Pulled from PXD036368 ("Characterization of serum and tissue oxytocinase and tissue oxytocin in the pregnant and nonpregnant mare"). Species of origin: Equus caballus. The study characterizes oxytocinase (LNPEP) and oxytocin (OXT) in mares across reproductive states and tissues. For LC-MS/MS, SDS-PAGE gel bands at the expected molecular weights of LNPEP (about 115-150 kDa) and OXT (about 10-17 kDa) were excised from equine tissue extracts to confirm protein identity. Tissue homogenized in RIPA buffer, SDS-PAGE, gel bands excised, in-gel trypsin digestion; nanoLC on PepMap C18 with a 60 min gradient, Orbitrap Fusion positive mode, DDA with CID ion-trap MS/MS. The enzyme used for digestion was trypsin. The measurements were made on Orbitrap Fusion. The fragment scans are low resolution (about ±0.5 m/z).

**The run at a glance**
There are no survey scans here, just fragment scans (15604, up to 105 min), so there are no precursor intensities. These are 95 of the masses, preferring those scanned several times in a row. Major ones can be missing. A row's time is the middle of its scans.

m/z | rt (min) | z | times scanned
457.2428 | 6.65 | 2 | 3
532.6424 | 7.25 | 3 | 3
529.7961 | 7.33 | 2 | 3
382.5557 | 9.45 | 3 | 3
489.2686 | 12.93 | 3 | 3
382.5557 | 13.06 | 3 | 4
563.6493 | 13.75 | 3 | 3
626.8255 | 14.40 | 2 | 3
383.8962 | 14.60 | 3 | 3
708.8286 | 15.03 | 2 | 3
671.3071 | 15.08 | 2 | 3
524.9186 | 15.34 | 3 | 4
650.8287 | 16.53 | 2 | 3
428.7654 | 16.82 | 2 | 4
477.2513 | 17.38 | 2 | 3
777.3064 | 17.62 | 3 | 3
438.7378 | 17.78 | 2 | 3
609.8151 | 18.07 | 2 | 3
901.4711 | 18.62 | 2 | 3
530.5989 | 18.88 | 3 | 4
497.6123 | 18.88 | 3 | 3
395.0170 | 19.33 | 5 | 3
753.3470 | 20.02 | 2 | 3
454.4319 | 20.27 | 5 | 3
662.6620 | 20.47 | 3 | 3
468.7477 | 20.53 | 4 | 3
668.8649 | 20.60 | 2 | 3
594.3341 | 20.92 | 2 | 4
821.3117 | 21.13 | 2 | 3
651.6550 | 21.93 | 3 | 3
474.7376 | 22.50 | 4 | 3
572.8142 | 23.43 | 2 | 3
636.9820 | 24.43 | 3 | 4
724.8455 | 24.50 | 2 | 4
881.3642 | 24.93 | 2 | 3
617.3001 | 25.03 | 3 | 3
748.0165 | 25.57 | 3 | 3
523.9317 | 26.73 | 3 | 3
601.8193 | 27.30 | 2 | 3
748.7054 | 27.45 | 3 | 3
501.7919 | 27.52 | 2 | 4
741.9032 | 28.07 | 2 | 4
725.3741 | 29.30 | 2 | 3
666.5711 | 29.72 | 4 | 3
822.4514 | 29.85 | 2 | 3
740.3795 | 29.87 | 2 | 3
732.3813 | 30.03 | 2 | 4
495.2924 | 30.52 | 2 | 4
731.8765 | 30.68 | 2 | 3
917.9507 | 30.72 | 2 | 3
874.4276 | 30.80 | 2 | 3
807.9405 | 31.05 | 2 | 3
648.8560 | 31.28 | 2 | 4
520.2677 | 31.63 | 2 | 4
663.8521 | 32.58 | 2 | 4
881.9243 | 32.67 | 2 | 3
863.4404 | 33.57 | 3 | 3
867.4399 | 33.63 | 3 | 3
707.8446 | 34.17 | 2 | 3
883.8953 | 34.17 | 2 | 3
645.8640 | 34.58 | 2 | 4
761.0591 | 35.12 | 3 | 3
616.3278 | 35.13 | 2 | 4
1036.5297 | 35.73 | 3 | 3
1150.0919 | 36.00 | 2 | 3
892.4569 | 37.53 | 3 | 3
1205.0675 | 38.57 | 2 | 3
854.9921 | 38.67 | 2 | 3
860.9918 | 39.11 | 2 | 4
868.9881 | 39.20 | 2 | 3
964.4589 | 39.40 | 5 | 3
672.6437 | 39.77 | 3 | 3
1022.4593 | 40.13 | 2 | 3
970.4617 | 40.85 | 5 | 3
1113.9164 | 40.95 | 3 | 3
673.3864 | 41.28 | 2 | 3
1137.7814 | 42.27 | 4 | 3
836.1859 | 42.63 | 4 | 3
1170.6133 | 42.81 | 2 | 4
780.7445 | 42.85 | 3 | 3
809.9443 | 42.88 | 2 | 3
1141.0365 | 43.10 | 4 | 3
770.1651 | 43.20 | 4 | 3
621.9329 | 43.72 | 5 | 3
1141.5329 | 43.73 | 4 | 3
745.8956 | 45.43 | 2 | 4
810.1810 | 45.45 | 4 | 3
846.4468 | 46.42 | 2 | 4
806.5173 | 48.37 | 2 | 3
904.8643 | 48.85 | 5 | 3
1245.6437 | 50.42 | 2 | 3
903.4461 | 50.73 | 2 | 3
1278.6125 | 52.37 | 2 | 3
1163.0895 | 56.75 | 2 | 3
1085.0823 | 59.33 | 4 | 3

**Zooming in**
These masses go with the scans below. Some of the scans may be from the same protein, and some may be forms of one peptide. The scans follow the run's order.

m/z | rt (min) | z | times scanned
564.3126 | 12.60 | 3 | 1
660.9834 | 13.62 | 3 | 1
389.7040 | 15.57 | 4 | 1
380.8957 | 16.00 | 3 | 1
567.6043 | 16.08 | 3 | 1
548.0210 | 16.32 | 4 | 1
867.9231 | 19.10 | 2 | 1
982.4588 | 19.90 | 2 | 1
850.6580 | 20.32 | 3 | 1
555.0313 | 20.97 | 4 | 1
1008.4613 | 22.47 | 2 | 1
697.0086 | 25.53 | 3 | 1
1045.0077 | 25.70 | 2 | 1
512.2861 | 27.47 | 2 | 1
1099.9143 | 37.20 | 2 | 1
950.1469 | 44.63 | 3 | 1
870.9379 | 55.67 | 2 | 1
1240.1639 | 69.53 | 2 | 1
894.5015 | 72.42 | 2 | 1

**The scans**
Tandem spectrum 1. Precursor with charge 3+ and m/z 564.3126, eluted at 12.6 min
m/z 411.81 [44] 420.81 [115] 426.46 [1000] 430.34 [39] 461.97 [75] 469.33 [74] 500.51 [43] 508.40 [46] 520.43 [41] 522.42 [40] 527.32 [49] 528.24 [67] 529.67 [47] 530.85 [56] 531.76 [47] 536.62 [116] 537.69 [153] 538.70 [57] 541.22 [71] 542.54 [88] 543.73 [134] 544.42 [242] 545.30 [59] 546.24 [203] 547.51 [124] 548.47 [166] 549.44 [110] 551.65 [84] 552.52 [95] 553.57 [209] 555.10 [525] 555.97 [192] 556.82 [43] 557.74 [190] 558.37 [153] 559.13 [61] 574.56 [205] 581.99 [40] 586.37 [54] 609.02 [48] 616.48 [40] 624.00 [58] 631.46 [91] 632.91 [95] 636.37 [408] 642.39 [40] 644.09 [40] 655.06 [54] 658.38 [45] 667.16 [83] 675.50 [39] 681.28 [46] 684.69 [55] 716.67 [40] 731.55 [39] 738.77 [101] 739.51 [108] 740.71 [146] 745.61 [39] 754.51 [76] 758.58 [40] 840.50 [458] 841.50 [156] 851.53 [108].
Peak labels: 430.34 is y4, 586.37 is y6, 754.51 is y8, 851.53 is y9, 426.46 is y9 2+, 574.56 is y13 2+, 544.42 is b5, 840.50 is b9, 420.81 is b9 2+, 553.57 is b12 2+, 631.46 is b14 2+, 667.16 is b15 2+, 558.37 is precursor-H2O 3+, 545.30 is b5 13C, 841.50 is b9 13C
Suggested sequence: KNTTVPGAAPPAGVAPSR
Match probability: 99%
Alternative assignments: n/a
Protein: Microtubule-associated protein (MAP4, A0A3Q2LJQ0)

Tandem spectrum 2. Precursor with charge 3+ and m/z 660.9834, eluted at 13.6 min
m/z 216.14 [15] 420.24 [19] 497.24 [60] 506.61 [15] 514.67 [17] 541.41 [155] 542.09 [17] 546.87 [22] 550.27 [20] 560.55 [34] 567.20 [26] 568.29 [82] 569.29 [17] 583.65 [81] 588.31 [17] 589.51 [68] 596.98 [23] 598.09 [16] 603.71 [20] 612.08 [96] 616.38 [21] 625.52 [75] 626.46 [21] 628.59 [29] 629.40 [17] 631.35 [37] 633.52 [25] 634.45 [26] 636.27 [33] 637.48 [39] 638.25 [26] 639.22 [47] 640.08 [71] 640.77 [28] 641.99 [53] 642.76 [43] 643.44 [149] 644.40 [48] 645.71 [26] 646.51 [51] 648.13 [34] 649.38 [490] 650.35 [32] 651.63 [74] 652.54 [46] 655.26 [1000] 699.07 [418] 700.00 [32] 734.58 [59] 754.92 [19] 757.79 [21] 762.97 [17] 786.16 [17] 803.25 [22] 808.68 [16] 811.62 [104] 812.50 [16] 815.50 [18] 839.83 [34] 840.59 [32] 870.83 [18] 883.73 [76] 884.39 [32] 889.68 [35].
Peak labels: 583.65 is y11 2+, 612.08 is y12 2+, 699.07 is y14 2+, 734.58 is y15 2+, 811.62 is y17 2+, 541.41 is y17 3+, 568.29 is b7-NH3, 569.29 is b7-NH3 13C
Suggested sequence: QSSGPGASSGPGGDHSELVVR
Match probability: 99%
Alternative assignments: n/a
Protein: a variant or close relative of Elongation factor 1-delta (EEF1D, A0A9L0TU59)

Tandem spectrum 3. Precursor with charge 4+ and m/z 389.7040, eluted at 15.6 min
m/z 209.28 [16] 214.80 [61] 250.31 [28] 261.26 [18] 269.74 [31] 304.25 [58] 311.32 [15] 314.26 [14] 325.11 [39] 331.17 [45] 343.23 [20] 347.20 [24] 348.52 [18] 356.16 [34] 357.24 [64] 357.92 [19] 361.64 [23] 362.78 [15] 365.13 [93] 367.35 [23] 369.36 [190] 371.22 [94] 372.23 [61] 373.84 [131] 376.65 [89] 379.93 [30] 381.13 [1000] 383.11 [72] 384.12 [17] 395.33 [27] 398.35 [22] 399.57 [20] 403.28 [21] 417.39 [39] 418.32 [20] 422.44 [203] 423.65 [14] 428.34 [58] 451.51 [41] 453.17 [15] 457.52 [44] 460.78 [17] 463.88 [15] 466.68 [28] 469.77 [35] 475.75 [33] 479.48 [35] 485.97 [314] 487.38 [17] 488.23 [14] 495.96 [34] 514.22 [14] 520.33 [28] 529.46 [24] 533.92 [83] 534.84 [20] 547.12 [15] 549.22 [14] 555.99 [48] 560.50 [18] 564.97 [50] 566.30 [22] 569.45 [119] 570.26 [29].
Peak labels: 428.34 is y4, 422.44 is y8 2+, 566.30 is b4
Suggested sequence: WHELM(ox)TDKAPALK
Match probability: 99%
Alternative assignments: n/a
Protein: Acid ceramidase (ASAH1, F7BXK6)

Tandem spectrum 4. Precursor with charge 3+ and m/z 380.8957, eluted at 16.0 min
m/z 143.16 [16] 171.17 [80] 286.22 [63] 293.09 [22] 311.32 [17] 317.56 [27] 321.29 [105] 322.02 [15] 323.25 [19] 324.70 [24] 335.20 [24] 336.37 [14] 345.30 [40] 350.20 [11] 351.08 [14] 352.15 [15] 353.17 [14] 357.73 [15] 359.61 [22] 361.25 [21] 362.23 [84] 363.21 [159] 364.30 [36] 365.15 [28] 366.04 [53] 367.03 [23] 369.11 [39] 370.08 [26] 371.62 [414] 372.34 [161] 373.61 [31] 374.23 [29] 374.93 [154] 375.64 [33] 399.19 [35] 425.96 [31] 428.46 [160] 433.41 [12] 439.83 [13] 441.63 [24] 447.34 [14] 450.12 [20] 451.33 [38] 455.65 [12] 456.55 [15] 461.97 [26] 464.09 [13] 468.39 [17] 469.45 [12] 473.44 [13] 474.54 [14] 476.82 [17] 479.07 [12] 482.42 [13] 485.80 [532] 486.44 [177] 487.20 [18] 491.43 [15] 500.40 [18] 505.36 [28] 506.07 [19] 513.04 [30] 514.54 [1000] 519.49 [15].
Peak labels: 321.29 is y6 2+, 371.62 is y7 2+, 428.46 is y8 2+, 485.80 is y9 2+, 514.54 is y10 2+, 171.17 is b2, 399.19 is b4, 374.93 is precursor-H2O 3+
Suggested sequence: LGDLTGPALKR
Match probability: 99%
Alternative assignments: n/a
Protein: Septin 9 (SEPTIN9, A0A3Q2I0C5)

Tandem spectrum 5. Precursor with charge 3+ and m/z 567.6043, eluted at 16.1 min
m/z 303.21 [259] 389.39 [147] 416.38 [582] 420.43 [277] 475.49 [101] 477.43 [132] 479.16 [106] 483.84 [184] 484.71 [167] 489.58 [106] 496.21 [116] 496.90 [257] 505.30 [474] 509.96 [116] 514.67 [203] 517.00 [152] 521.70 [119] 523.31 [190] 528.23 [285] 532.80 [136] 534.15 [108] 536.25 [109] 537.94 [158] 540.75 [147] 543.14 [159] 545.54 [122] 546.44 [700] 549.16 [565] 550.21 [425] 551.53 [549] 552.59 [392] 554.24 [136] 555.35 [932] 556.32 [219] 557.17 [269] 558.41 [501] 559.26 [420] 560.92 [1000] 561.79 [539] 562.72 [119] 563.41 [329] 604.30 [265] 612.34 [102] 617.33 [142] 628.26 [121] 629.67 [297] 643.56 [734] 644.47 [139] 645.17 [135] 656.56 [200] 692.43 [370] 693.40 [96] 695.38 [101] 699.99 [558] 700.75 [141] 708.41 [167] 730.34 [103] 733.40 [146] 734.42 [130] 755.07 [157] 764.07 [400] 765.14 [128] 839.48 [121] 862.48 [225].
Peak labels: 303.21 is y2, 416.38 is y3, 563.41 is y4, 692.43 is y5, 839.48 is y6, 420.43 is y6 2+, 549.16 is y8 2+, 730.34 is y11 2+, 733.40 is b6, 862.48 is b7, 505.30 is b8 2+, 643.56 is b10 2+, 699.99 is b11 2+, 764.07 is b12 2+, 604.30 is b5 or y9-H2O 2+, 693.40 is y5 13C
Suggested sequence: KLM(ox)SQEEM(ox)EFIQR
Match probability: 99%
Alternative assignments: n/a
Protein: Alpha-ketoglutarate dehydrogenase subunit 4 (A0A9L0RGB4)

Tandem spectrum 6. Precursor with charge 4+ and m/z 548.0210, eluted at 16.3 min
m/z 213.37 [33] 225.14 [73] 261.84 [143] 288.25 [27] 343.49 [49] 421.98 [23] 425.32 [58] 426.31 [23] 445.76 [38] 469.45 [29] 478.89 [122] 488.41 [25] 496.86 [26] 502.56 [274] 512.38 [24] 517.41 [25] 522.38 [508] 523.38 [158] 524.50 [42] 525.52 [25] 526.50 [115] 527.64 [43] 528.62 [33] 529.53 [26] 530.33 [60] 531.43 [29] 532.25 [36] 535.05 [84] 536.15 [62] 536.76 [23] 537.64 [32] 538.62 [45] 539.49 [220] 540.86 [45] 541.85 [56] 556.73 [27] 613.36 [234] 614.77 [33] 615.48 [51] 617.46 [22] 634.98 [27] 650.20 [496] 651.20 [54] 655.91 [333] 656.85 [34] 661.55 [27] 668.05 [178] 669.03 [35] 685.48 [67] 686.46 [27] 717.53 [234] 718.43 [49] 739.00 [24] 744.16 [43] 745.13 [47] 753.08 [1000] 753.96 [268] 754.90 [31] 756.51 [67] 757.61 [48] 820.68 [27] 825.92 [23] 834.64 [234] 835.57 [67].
Peak labels: 288.25 is y2, 425.32 is y3, 522.38 is y4, 261.84 is y4 2+, 685.48 is y5, 756.51 is y6, 613.36 is y15 3+, 655.91 is y16 3+, 225.14 is b2, 668.05 is b11 2+, 717.53 is b12 2+, 478.89 is b12 3+, 753.08 is b13 2+, 502.56 is b13 3+, 834.64 is b14 2+, 426.31 is y3 13C, 523.38 is y4 13C, 686.46 is y5 13C
Suggested sequence: SHQGEHERPEFVAYPHLR
Match probability: 99%
Alternative assignments: n/a
Protein: Cytochrome c oxidase subunit (COX6A1, F6RVC7)

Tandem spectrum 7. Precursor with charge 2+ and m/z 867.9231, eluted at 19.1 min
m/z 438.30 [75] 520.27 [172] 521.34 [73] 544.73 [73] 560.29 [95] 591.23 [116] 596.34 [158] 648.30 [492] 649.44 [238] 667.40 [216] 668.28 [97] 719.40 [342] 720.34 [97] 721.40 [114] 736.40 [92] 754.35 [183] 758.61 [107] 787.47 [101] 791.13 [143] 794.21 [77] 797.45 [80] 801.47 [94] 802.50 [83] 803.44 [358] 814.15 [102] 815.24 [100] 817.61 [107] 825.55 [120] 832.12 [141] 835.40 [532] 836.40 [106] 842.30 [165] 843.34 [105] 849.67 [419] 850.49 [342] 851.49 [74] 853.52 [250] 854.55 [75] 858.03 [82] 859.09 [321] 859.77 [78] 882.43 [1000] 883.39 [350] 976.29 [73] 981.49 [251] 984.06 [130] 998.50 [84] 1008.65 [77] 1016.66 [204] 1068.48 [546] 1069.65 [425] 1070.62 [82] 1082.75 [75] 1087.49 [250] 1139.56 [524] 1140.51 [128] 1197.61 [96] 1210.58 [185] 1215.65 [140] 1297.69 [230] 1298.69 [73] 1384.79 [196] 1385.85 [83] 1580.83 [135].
Peak labels: 520.27 is y6, 591.23 is y7, 648.30 is y8, 719.40 is y9, 882.43 is y10, 981.49 is y11, 1068.48 is y12, 1139.56 is y13, 1210.58 is y14, 1297.69 is y15, 1384.79 is y16, 1580.83 is y18, 791.13 is y18 2+, 438.30 is b5, 596.34 is b7, 667.40 is b8, 754.35 is b9, 853.52 is b10, 1016.66 is b11, 1087.49 is b12, 1215.65 is b14, 736.40 is b9-H2O, 835.40 is b10-H2O, 998.50 is b11-H2O, 1197.61 is b14-H2O, 859.09 is precursor-H2O 2+, 521.34 is y6 13C, 649.44 is y8 13C, 668.28 is b8 13C, 720.34 is y9 13C, 836.40 is b10-H2O 13C, 854.55 is b10 13C, 883.39 is y10 13C, 1069.65 is y12 13C, 1140.51 is y13 13C, 1298.69 is y15 13C, 1385.85 is y16 13C
Suggested sequence: GPPVSSAASVYAGAGGSGSR
Match probability: 99%
Alternative assignments: n/a
Protein: Keratin 18 (KRT18, A0A9L0QY80) (or a close relative)

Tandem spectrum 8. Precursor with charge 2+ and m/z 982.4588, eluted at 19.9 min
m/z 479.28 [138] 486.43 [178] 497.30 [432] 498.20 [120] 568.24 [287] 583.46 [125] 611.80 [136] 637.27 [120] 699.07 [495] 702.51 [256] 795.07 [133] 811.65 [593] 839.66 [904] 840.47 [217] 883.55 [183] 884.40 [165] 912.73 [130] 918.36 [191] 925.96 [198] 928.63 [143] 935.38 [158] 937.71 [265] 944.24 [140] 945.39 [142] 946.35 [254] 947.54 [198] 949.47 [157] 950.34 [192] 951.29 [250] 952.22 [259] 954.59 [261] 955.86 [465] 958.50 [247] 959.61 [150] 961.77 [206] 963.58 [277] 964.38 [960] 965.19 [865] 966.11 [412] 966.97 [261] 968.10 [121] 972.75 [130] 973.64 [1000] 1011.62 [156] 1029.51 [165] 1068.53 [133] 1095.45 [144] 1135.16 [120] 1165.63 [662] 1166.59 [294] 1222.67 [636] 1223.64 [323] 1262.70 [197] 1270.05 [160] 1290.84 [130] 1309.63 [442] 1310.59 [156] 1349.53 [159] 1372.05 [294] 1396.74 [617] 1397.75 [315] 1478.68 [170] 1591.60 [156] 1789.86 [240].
Relative to scan 2, the neutral mass is about 17.03 Da lighter. The peaks in common include that scan's y11 2+, y12 2+, y14 2+ and y17 2+.
Peak labels: 486.43 is y4, 702.51 is y6, 839.66 is y7, 954.59 is y8, 1011.62 is y9, 1068.53 is y10, 1165.63 is y11, 583.46 is y11 2+, 1222.67 is y12, 611.80 is y12 2+, 1309.63 is y13, 1396.74 is y14, 699.07 is y14 2+, 811.65 is y17 2+, 883.55 is y19 2+, 497.30 is b6, 568.24 is b7, 1262.70 is b15, 1349.53 is b16, 1478.68 is b17, 1591.60 is b18, 1789.86 is b20, 479.28 is b6-H2O, 637.27 is b8-H2O, 935.38 is b12-H2O, 973.64 is precursor-H2O 2+, 498.20 is b6 13C, 840.47 is y7 13C, 1166.59 is y11 13C, 1223.64 is y12 13C, 1310.59 is y13 13C, 1397.75 is y14 13C
Suggested sequence: (pyro)-QSSGPGASSGPGGDHSELVVR
Match probability: 99%
Alternative assignments: n/a
Protein: a variant or close relative of Elongation factor 1-delta (EEF1D, A0A9L0TU59)

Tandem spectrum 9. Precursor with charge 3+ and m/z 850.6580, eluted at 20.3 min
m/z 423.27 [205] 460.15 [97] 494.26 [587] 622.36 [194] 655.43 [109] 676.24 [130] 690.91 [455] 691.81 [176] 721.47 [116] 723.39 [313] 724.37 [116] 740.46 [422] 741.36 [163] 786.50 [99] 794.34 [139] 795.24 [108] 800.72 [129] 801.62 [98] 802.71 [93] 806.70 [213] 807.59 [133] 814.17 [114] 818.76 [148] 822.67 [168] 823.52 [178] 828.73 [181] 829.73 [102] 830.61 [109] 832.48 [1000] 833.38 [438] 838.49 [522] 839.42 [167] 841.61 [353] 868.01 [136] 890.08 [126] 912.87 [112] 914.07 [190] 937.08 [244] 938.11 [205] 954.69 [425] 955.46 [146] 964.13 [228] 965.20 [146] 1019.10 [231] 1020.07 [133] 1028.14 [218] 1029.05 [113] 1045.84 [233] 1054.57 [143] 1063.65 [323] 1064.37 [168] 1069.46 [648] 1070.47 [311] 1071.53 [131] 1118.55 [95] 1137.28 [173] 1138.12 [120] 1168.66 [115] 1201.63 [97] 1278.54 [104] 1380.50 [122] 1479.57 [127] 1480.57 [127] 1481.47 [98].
Peak labels: none
Suggested sequence: unknown

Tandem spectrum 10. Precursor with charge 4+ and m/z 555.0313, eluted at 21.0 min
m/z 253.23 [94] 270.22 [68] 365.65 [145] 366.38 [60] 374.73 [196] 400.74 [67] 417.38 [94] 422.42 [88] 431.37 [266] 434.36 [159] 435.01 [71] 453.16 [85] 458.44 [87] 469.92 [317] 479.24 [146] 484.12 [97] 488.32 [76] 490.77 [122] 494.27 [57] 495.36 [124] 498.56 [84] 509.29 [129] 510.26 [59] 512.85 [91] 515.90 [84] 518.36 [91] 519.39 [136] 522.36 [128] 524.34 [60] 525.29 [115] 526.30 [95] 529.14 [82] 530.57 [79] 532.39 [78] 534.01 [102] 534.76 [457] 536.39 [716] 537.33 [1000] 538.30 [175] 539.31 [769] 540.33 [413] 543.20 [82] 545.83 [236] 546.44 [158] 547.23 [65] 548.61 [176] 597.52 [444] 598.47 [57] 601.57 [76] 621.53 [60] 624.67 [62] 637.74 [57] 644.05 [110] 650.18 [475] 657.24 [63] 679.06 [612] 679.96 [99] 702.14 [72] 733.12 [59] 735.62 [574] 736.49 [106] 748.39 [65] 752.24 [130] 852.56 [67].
Peak labels: 400.74 is y7 2+, 458.44 is y8 2+, 515.90 is y9 2+, 597.52 is y10 2+, 679.06 is y11 2+, 453.16 is y11 3+, 735.62 is y12 2+, 490.77 is y12 3+, 852.56 is y14 2+, 650.18 is y16 3+, 270.22 is b2, 748.39 is b6, 374.73 is b6 2+, 431.37 is b7 2+, 512.85 is b8 2+, 253.23 is b2-NH3
Suggested sequence: LRPM(ox)SM(ox)LYYDDGQNIIKK
Match probability: 99%
Alternative assignments: n/a
Protein: Inhibin beta A chain (INHBA, P55102)

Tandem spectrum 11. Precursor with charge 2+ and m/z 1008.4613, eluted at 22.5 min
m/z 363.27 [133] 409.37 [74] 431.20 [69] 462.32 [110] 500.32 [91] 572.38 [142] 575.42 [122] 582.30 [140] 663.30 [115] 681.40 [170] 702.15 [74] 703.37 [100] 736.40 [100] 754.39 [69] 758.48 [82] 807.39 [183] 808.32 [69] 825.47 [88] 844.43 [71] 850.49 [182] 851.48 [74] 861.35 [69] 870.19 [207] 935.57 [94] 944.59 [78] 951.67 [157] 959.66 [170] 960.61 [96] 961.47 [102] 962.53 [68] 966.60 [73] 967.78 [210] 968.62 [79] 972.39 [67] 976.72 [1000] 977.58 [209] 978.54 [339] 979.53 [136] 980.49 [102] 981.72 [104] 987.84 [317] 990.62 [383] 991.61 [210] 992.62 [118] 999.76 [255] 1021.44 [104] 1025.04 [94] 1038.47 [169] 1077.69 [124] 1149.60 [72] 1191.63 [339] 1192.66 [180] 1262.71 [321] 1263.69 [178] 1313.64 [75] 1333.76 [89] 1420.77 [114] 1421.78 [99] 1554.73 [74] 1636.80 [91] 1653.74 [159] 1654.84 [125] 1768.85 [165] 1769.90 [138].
Peak labels: 363.27 is y3, 462.32 is y4, 575.42 is y5, 703.37 is y6, 850.49 is y7, 978.54 is y8, 1077.69 is y9, 1191.63 is y10, 1262.71 is y11, 1333.76 is y12, 1420.77 is y13, 870.19 is y17 2+, 951.67 is y18 2+, 754.39 is b9, 825.47 is b10, 1038.47 is b12, 1313.64 is b14, 1554.73 is b16, 1653.74 is b17, 1768.85 is b18, 961.47 is y8-NH3, 702.15 is y13-H2O 2+, 431.20 is b6-H2O, 736.40 is b9-H2O, 807.39 is b10-H2O, 1021.44 is b12-NH3, 1149.60 is b13-NH3, 1636.80 is b17-NH3, 999.76 is precursor-H2O 2+, 808.32 is b10-H2O 13C, 851.48 is y7 13C, 962.53 is y8-NH3 13C, 979.53 is y8 13C, 1192.66 is y10 13C, 1263.69 is y11 13C, 1421.78 is y13 13C, 1654.84 is b17 13C, 1769.90 is b18 13C
Suggested sequence: GGYGGGM(ox)SAANVQM(ox)QLVDTK
Match probability: 99%
Alternative assignments: n/a
Protein: CDC42 small effector protein 2 (K9K366)

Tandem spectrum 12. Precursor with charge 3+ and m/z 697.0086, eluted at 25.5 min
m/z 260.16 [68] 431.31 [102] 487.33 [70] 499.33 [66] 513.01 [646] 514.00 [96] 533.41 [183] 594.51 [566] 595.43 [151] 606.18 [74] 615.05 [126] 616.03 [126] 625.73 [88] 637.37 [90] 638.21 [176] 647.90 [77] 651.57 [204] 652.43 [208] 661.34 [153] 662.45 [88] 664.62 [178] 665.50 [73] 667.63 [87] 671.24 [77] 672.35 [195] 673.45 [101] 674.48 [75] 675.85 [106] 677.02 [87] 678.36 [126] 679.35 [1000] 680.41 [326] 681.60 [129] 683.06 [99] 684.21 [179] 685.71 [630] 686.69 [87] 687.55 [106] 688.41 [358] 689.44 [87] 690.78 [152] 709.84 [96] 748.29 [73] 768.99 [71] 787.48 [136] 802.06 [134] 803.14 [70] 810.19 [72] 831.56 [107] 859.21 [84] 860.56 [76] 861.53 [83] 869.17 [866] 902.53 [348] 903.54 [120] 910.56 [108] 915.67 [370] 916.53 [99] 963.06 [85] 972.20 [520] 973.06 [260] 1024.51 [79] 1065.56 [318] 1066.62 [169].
Compared with scan 10, this peptide measures about 128.09 Da lighter. Recurring here: that scan's b6, b7 2+ and b8 2+. Shifted by that mass, divided by the ion's charge: that scan's y10 2+ to 533.41 (y9 2+ here), y11 2+ to 615.05 (y10 2+ here), y12 2+ to 671.24 (y11 2+ here).
Peak labels: 260.16 is y2, 487.33 is y4, 672.35 is y6, 787.48 is y7, 902.53 is y8, 1065.56 is y9, 533.41 is y9 2+, 615.05 is y10 2+, 671.24 is y11 2+, 910.56 is y15 2+, 748.29 is b6, 861.53 is b7, 431.31 is b7 2+, 1024.51 is b8, 513.01 is b8 2+, 594.51 is b9 2+, 802.06 is b13 2+, 859.21 is b14 2+, 915.67 is b15 2+, 972.20 is b16 2+, 963.06 is b16-H2O 2+, 673.45 is y6 13C, 903.54 is y8 13C, 1066.62 is y9 13C
Suggested sequence: LRPM(ox)SM(ox)LYYDDGQNIIK
Match probability: 99%
Alternative assignments: n/a
Protein: Inhibin beta A chain (INHBA, P55102)

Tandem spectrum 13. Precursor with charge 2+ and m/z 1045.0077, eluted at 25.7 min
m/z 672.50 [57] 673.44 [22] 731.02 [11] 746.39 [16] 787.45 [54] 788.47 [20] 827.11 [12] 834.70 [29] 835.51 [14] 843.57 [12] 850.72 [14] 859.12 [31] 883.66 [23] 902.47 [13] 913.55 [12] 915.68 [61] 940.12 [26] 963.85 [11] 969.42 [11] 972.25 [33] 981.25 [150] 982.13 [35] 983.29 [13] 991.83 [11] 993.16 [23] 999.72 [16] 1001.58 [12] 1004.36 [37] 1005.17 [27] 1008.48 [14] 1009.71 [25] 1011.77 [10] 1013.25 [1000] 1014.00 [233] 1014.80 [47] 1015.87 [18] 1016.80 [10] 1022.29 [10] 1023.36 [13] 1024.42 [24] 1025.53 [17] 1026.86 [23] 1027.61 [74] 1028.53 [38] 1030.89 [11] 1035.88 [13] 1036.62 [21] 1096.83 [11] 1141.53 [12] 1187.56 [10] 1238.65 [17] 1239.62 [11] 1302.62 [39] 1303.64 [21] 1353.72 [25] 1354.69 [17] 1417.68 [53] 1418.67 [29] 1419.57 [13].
Same neutral mass as scan 12, at another charge and at about the same time. Recurring here: that scan's b8, y6 and y7.
Peak labels: 672.50 is y6, 787.45 is y7, 1024.42 is b8, 1302.62 is b10, 1417.68 is b11, 673.44 is y6 13C, 788.47 is y7 13C, 1025.53 is b8 13C, 1303.64 is b10 13C, 1418.67 is b11 13C
Suggested sequence: LRPM(ox)SM(ox)LYYDDGQNIIK
Match probability: 90%
Alternative assignments: n/a
Protein: Inhibin beta A chain (INHBA, P55102)

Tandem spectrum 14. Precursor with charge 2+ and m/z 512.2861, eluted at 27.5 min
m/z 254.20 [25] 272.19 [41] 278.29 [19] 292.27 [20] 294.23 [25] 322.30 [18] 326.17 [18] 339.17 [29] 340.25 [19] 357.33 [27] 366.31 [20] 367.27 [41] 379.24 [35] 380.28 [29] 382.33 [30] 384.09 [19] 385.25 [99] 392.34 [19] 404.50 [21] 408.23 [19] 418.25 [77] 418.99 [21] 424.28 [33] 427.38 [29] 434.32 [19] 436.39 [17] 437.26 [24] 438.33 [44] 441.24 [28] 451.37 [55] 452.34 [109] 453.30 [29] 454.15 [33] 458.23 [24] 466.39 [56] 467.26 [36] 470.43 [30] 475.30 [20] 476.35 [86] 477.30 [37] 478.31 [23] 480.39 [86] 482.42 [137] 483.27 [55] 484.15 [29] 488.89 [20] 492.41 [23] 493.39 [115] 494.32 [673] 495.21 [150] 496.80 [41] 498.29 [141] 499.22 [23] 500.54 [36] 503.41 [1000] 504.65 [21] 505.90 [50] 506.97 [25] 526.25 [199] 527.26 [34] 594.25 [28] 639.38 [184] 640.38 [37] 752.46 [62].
Peak labels: 379.24 is y3, 526.25 is y4, 639.38 is y5, 752.46 is y6, 272.19 is b3, 385.25 is b4, 498.29 is b5, 254.20 is b3-H2O, 367.27 is b4-H2O, 480.39 is b5-H2O, 503.41 is precursor-H2O 2+, 499.22 is b5 13C, 527.26 is y4 13C, 640.38 is y5 13C
Suggested sequence: IGTILFM(ox)GR
Match probability: 99%
Alternative assignments: n/a
Protein: Serpin family I member 1 (SERPINI1, F7B450)

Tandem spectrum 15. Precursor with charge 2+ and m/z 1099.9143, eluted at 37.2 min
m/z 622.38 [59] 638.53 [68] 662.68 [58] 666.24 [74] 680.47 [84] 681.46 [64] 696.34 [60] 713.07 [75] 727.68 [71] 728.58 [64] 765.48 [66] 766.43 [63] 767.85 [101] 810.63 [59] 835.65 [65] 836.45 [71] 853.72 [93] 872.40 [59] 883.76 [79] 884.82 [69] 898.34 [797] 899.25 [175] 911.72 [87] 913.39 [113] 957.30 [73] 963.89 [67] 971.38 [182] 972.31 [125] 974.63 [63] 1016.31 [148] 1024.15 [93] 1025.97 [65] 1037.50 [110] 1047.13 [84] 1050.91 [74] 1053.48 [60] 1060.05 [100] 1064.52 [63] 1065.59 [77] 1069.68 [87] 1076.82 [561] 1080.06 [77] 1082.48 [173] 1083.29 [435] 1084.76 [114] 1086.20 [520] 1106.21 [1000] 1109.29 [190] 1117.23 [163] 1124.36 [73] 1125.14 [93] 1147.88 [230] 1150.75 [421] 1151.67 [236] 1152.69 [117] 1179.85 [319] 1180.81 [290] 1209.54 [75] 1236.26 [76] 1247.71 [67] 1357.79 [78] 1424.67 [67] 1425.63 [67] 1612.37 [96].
Peak labels: none
Suggested sequence: unassigned

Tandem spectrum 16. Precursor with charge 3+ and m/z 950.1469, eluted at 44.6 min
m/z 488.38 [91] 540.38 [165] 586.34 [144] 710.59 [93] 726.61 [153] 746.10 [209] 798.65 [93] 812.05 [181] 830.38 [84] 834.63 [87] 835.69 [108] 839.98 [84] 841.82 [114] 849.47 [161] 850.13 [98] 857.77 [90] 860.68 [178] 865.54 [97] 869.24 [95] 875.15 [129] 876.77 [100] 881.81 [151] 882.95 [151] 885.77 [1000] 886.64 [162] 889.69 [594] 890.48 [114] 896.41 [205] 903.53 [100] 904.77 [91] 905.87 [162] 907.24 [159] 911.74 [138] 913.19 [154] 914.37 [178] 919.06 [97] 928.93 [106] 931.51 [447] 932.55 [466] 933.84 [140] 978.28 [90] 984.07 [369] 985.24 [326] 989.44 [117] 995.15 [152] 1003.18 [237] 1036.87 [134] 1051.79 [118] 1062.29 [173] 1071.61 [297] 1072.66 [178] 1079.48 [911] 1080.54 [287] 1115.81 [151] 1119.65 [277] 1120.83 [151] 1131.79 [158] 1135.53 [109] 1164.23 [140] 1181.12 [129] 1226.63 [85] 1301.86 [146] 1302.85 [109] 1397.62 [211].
Peak labels: 1079.48 is y9, 540.38 is y9 2+, 1226.63 is y10, 1397.62 is y12, 889.69 is y16 2+, 1131.79 is y20 2+, 1181.12 is y21 2+, 1301.86 is y23 2+, 488.38 is b4, 830.38 is b7, 1071.61 is b9, 726.61 is b13 2+, 812.05 is b15 2+, 885.77 is b16 2+, 1072.66 is b9 13C, 1080.54 is y9 13C
Suggested sequence: VM(ox)QIVDQKLPGLLGNFPGPFEEEM(ox)K
Match probability: 90%
Alternative assignments: n/a
Protein: Acid ceramidase (ASAH1, F7BXK6)

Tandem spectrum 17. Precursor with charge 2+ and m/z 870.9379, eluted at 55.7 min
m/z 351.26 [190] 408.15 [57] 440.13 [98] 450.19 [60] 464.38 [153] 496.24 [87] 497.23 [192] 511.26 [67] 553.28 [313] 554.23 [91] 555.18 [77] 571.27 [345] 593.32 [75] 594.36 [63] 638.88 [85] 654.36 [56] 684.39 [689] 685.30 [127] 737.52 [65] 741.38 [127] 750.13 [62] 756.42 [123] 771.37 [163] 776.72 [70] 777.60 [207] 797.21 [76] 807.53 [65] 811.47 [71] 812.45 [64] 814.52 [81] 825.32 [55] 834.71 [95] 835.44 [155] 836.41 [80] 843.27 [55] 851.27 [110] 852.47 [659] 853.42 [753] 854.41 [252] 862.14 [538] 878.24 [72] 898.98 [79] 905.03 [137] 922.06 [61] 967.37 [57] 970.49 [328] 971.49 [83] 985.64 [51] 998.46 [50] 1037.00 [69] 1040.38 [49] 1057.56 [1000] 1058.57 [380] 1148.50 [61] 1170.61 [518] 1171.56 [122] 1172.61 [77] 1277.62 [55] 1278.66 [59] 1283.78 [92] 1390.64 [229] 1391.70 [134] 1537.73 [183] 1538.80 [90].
Peak labels: 351.26 is y3, 464.38 is y4, 593.32 is y5, 756.42 is y6, 970.49 is y8, 1057.56 is y9, 1170.61 is y10, 1283.78 is y11, 750.13 is y14 2+, 814.52 is y15 2+, 571.27 is b6, 684.39 is b7, 771.37 is b8, 985.64 is b10, 1148.50 is b11, 1277.62 is b12, 1390.64 is b13, 1537.73 is b14, 440.13 is b5-H2O, 553.28 is b6-H2O, 852.47 is b9-H2O, 967.37 is b10-H2O, 862.14 is precursor-H2O 2+, 554.23 is b6-H2O 13C, 685.30 is b7 13C, 971.49 is y8 13C, 1058.57 is y9 13C, 1171.56 is y10 13C, 1391.70 is b13 13C, 1538.80 is b14 13C
Suggested sequence: (ac)-AEGGTLISVDYEIFGK
Match probability: 99%
Alternative assignments: n/a
Protein: MutL homolog 3 (MLH3, F6T592)

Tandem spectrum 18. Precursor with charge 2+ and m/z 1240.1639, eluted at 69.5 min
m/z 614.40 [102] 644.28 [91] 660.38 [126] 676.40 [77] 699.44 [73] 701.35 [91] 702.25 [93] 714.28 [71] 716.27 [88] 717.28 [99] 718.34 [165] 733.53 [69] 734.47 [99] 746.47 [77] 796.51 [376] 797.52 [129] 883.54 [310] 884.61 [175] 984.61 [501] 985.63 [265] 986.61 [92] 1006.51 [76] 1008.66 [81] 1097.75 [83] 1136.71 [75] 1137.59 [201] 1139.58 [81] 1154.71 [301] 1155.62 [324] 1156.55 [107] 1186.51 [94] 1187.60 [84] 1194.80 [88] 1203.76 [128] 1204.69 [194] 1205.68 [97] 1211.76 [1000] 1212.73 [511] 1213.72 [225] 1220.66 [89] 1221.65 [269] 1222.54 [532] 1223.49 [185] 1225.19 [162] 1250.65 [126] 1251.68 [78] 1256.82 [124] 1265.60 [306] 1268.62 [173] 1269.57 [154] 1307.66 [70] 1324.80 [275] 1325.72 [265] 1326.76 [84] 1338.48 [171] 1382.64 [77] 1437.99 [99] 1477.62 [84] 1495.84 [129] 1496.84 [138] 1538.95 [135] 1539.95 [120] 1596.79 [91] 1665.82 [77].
Peak labels: 699.44 is y6, 796.51 is y7, 883.54 is y8, 984.61 is y9, 1097.75 is y10, 1154.71 is y11, 1211.76 is y12, 1324.80 is y13, 1437.99 is y14, 1538.95 is y15, 1155.62 is b9, 1268.62 is b10, 1382.64 is b12, 1495.84 is b13, 1596.79 is b14, 1136.71 is y11-H2O, 1137.59 is b9-H2O, 1250.65 is b10-H2O, 1307.66 is b11-H2O, 1665.82 is b15-H2O, 797.52 is y7 13C, 884.61 is y8 13C, 985.63 is y9 13C, 1156.55 is b9 13C, 1212.73 is y12 13C, 1251.68 is b10-H2O 13C, 1269.57 is b10 13C, 1496.84 is b13 13C, 1539.95 is y15 13C
Suggested sequence: ISFDEYWTLIGGITSPIANLIR
Match probability: 99%
Alternative assignments: n/a
Protein: Protein S100 (S100A16, F7C5Z7)

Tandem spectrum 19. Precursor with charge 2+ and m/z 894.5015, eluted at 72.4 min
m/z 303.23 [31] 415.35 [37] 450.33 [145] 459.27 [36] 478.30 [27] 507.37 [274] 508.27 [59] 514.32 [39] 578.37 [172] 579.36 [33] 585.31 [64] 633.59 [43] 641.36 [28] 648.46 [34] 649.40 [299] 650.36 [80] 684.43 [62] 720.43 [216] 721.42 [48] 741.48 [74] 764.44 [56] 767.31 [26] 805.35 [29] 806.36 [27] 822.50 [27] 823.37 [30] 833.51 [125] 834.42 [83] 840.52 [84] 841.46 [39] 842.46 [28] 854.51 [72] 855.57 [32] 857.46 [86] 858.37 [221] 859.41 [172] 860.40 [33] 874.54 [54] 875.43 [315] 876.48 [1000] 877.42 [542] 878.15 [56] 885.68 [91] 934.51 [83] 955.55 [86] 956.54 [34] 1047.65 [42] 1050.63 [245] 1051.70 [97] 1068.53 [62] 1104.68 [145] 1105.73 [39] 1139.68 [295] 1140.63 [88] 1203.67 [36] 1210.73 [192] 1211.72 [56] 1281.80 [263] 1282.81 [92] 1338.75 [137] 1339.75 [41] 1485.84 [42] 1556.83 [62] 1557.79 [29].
Peak labels: 303.23 is y3, 450.33 is y4, 507.37 is y5, 578.37 is y6, 649.40 is y7, 720.43 is y8, 833.51 is y9, 934.51 is y10, 1047.65 is y11, 1104.68 is y12, 1203.67 is y13, 415.35 is b4, 514.32 is b5, 585.31 is b6, 684.43 is b7, 741.48 is b8, 854.51 is b9, 955.55 is b10, 1068.53 is b11, 1139.68 is b12, 1210.73 is b13, 1281.80 is b14, 1338.75 is b15, 1485.84 is b16, 1556.83 is b17, 1050.63 is b11-H2O, 885.68 is precursor-H2O 2+, 508.27 is y5 13C, 579.36 is y6 13C, 650.36 is y7 13C, 721.42 is y8 13C, 834.42 is y9 13C, 855.57 is b9 13C, 956.54 is b10 13C, 1051.70 is b11-H2O 13C, 1105.73 is y12 13C, 1140.63 is b12 13C, 1211.72 is b13 13C, 1282.81 is b14 13C, 1339.75 is b15 13C, 1557.79 is b17 13C
Suggested sequence: (ac)-ATTVVAVGLTIAAAGFAGR
Match probability: 99%
Alternative assignments: n/a
Protein: Mitochondrial import inner membrane translocase subunit TIM14 (DNAJC19, A0A9L0RVC3)

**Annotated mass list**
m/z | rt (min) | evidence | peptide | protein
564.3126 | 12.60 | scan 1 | KNTTVPGAAPPAGVAPSR | MAP4
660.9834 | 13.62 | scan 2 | QSSGPGASSGPGGDHSELVVR | a variant or close relative of EEF1D
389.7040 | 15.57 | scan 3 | WHELM(ox)TDKAPALK | ASAH1
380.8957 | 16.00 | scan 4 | LGDLTGPALKR | SEPTIN9
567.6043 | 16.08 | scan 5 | KLM(ox)SQEEM(ox)EFIQR | Alpha-ketoglutarate dehydrogenase subunit 4 (A0A9L0RGB4)
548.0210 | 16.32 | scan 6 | SHQGEHERPEFVAYPHLR | COX6A1
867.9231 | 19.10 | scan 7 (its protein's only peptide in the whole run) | GPPVSSAASVYAGAGGSGSR | KRT18 (or a close relative) (rests on one peptide)
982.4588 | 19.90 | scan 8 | (pyro)-QSSGPGASSGPGGDHSELVVR | a variant or close relative of EEF1D
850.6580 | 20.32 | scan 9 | unlabelled | -
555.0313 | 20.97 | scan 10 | LRPM(ox)SM(ox)LYYDDGQNIIKK | INHBA
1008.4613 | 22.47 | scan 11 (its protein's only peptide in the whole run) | GGYGGGM(ox)SAANVQM(ox)QLVDTK | CDC42 small effector protein 2 (K9K366) (rests on one peptide)
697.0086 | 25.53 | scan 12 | LRPM(ox)SM(ox)LYYDDGQNIIK | INHBA
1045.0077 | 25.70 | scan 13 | LRPM(ox)SM(ox)LYYDDGQNIIK | INHBA
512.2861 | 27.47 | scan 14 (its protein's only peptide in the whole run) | IGTILFM(ox)GR | SERPINI1 (rests on one peptide)
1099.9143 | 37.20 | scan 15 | unlabelled | -
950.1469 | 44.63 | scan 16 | VM(ox)QIVDQKLPGLLGNFPGPFEEEM(ox)K | ASAH1
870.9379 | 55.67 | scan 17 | (ac)-AEGGTLISVDYEIFGK | MLH3
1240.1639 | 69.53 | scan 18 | ISFDEYWTLIGGITSPIANLIR | S100A16
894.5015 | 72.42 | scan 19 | (ac)-ATTVVAVGLTIAAAGFAGR | DNAJC19

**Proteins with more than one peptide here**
- Scans 3 and 16: 2 peptides of Acid ceramidase (ASAH1, F7BXK6). These scans cover residues 62-74 and 93-117 of its 405 residues.
- Scans 10, 12 and 13: 2 peptides of Inhibin beta A chain (INHBA, P55102). These scans cover residues 396-413 of its 426 residues.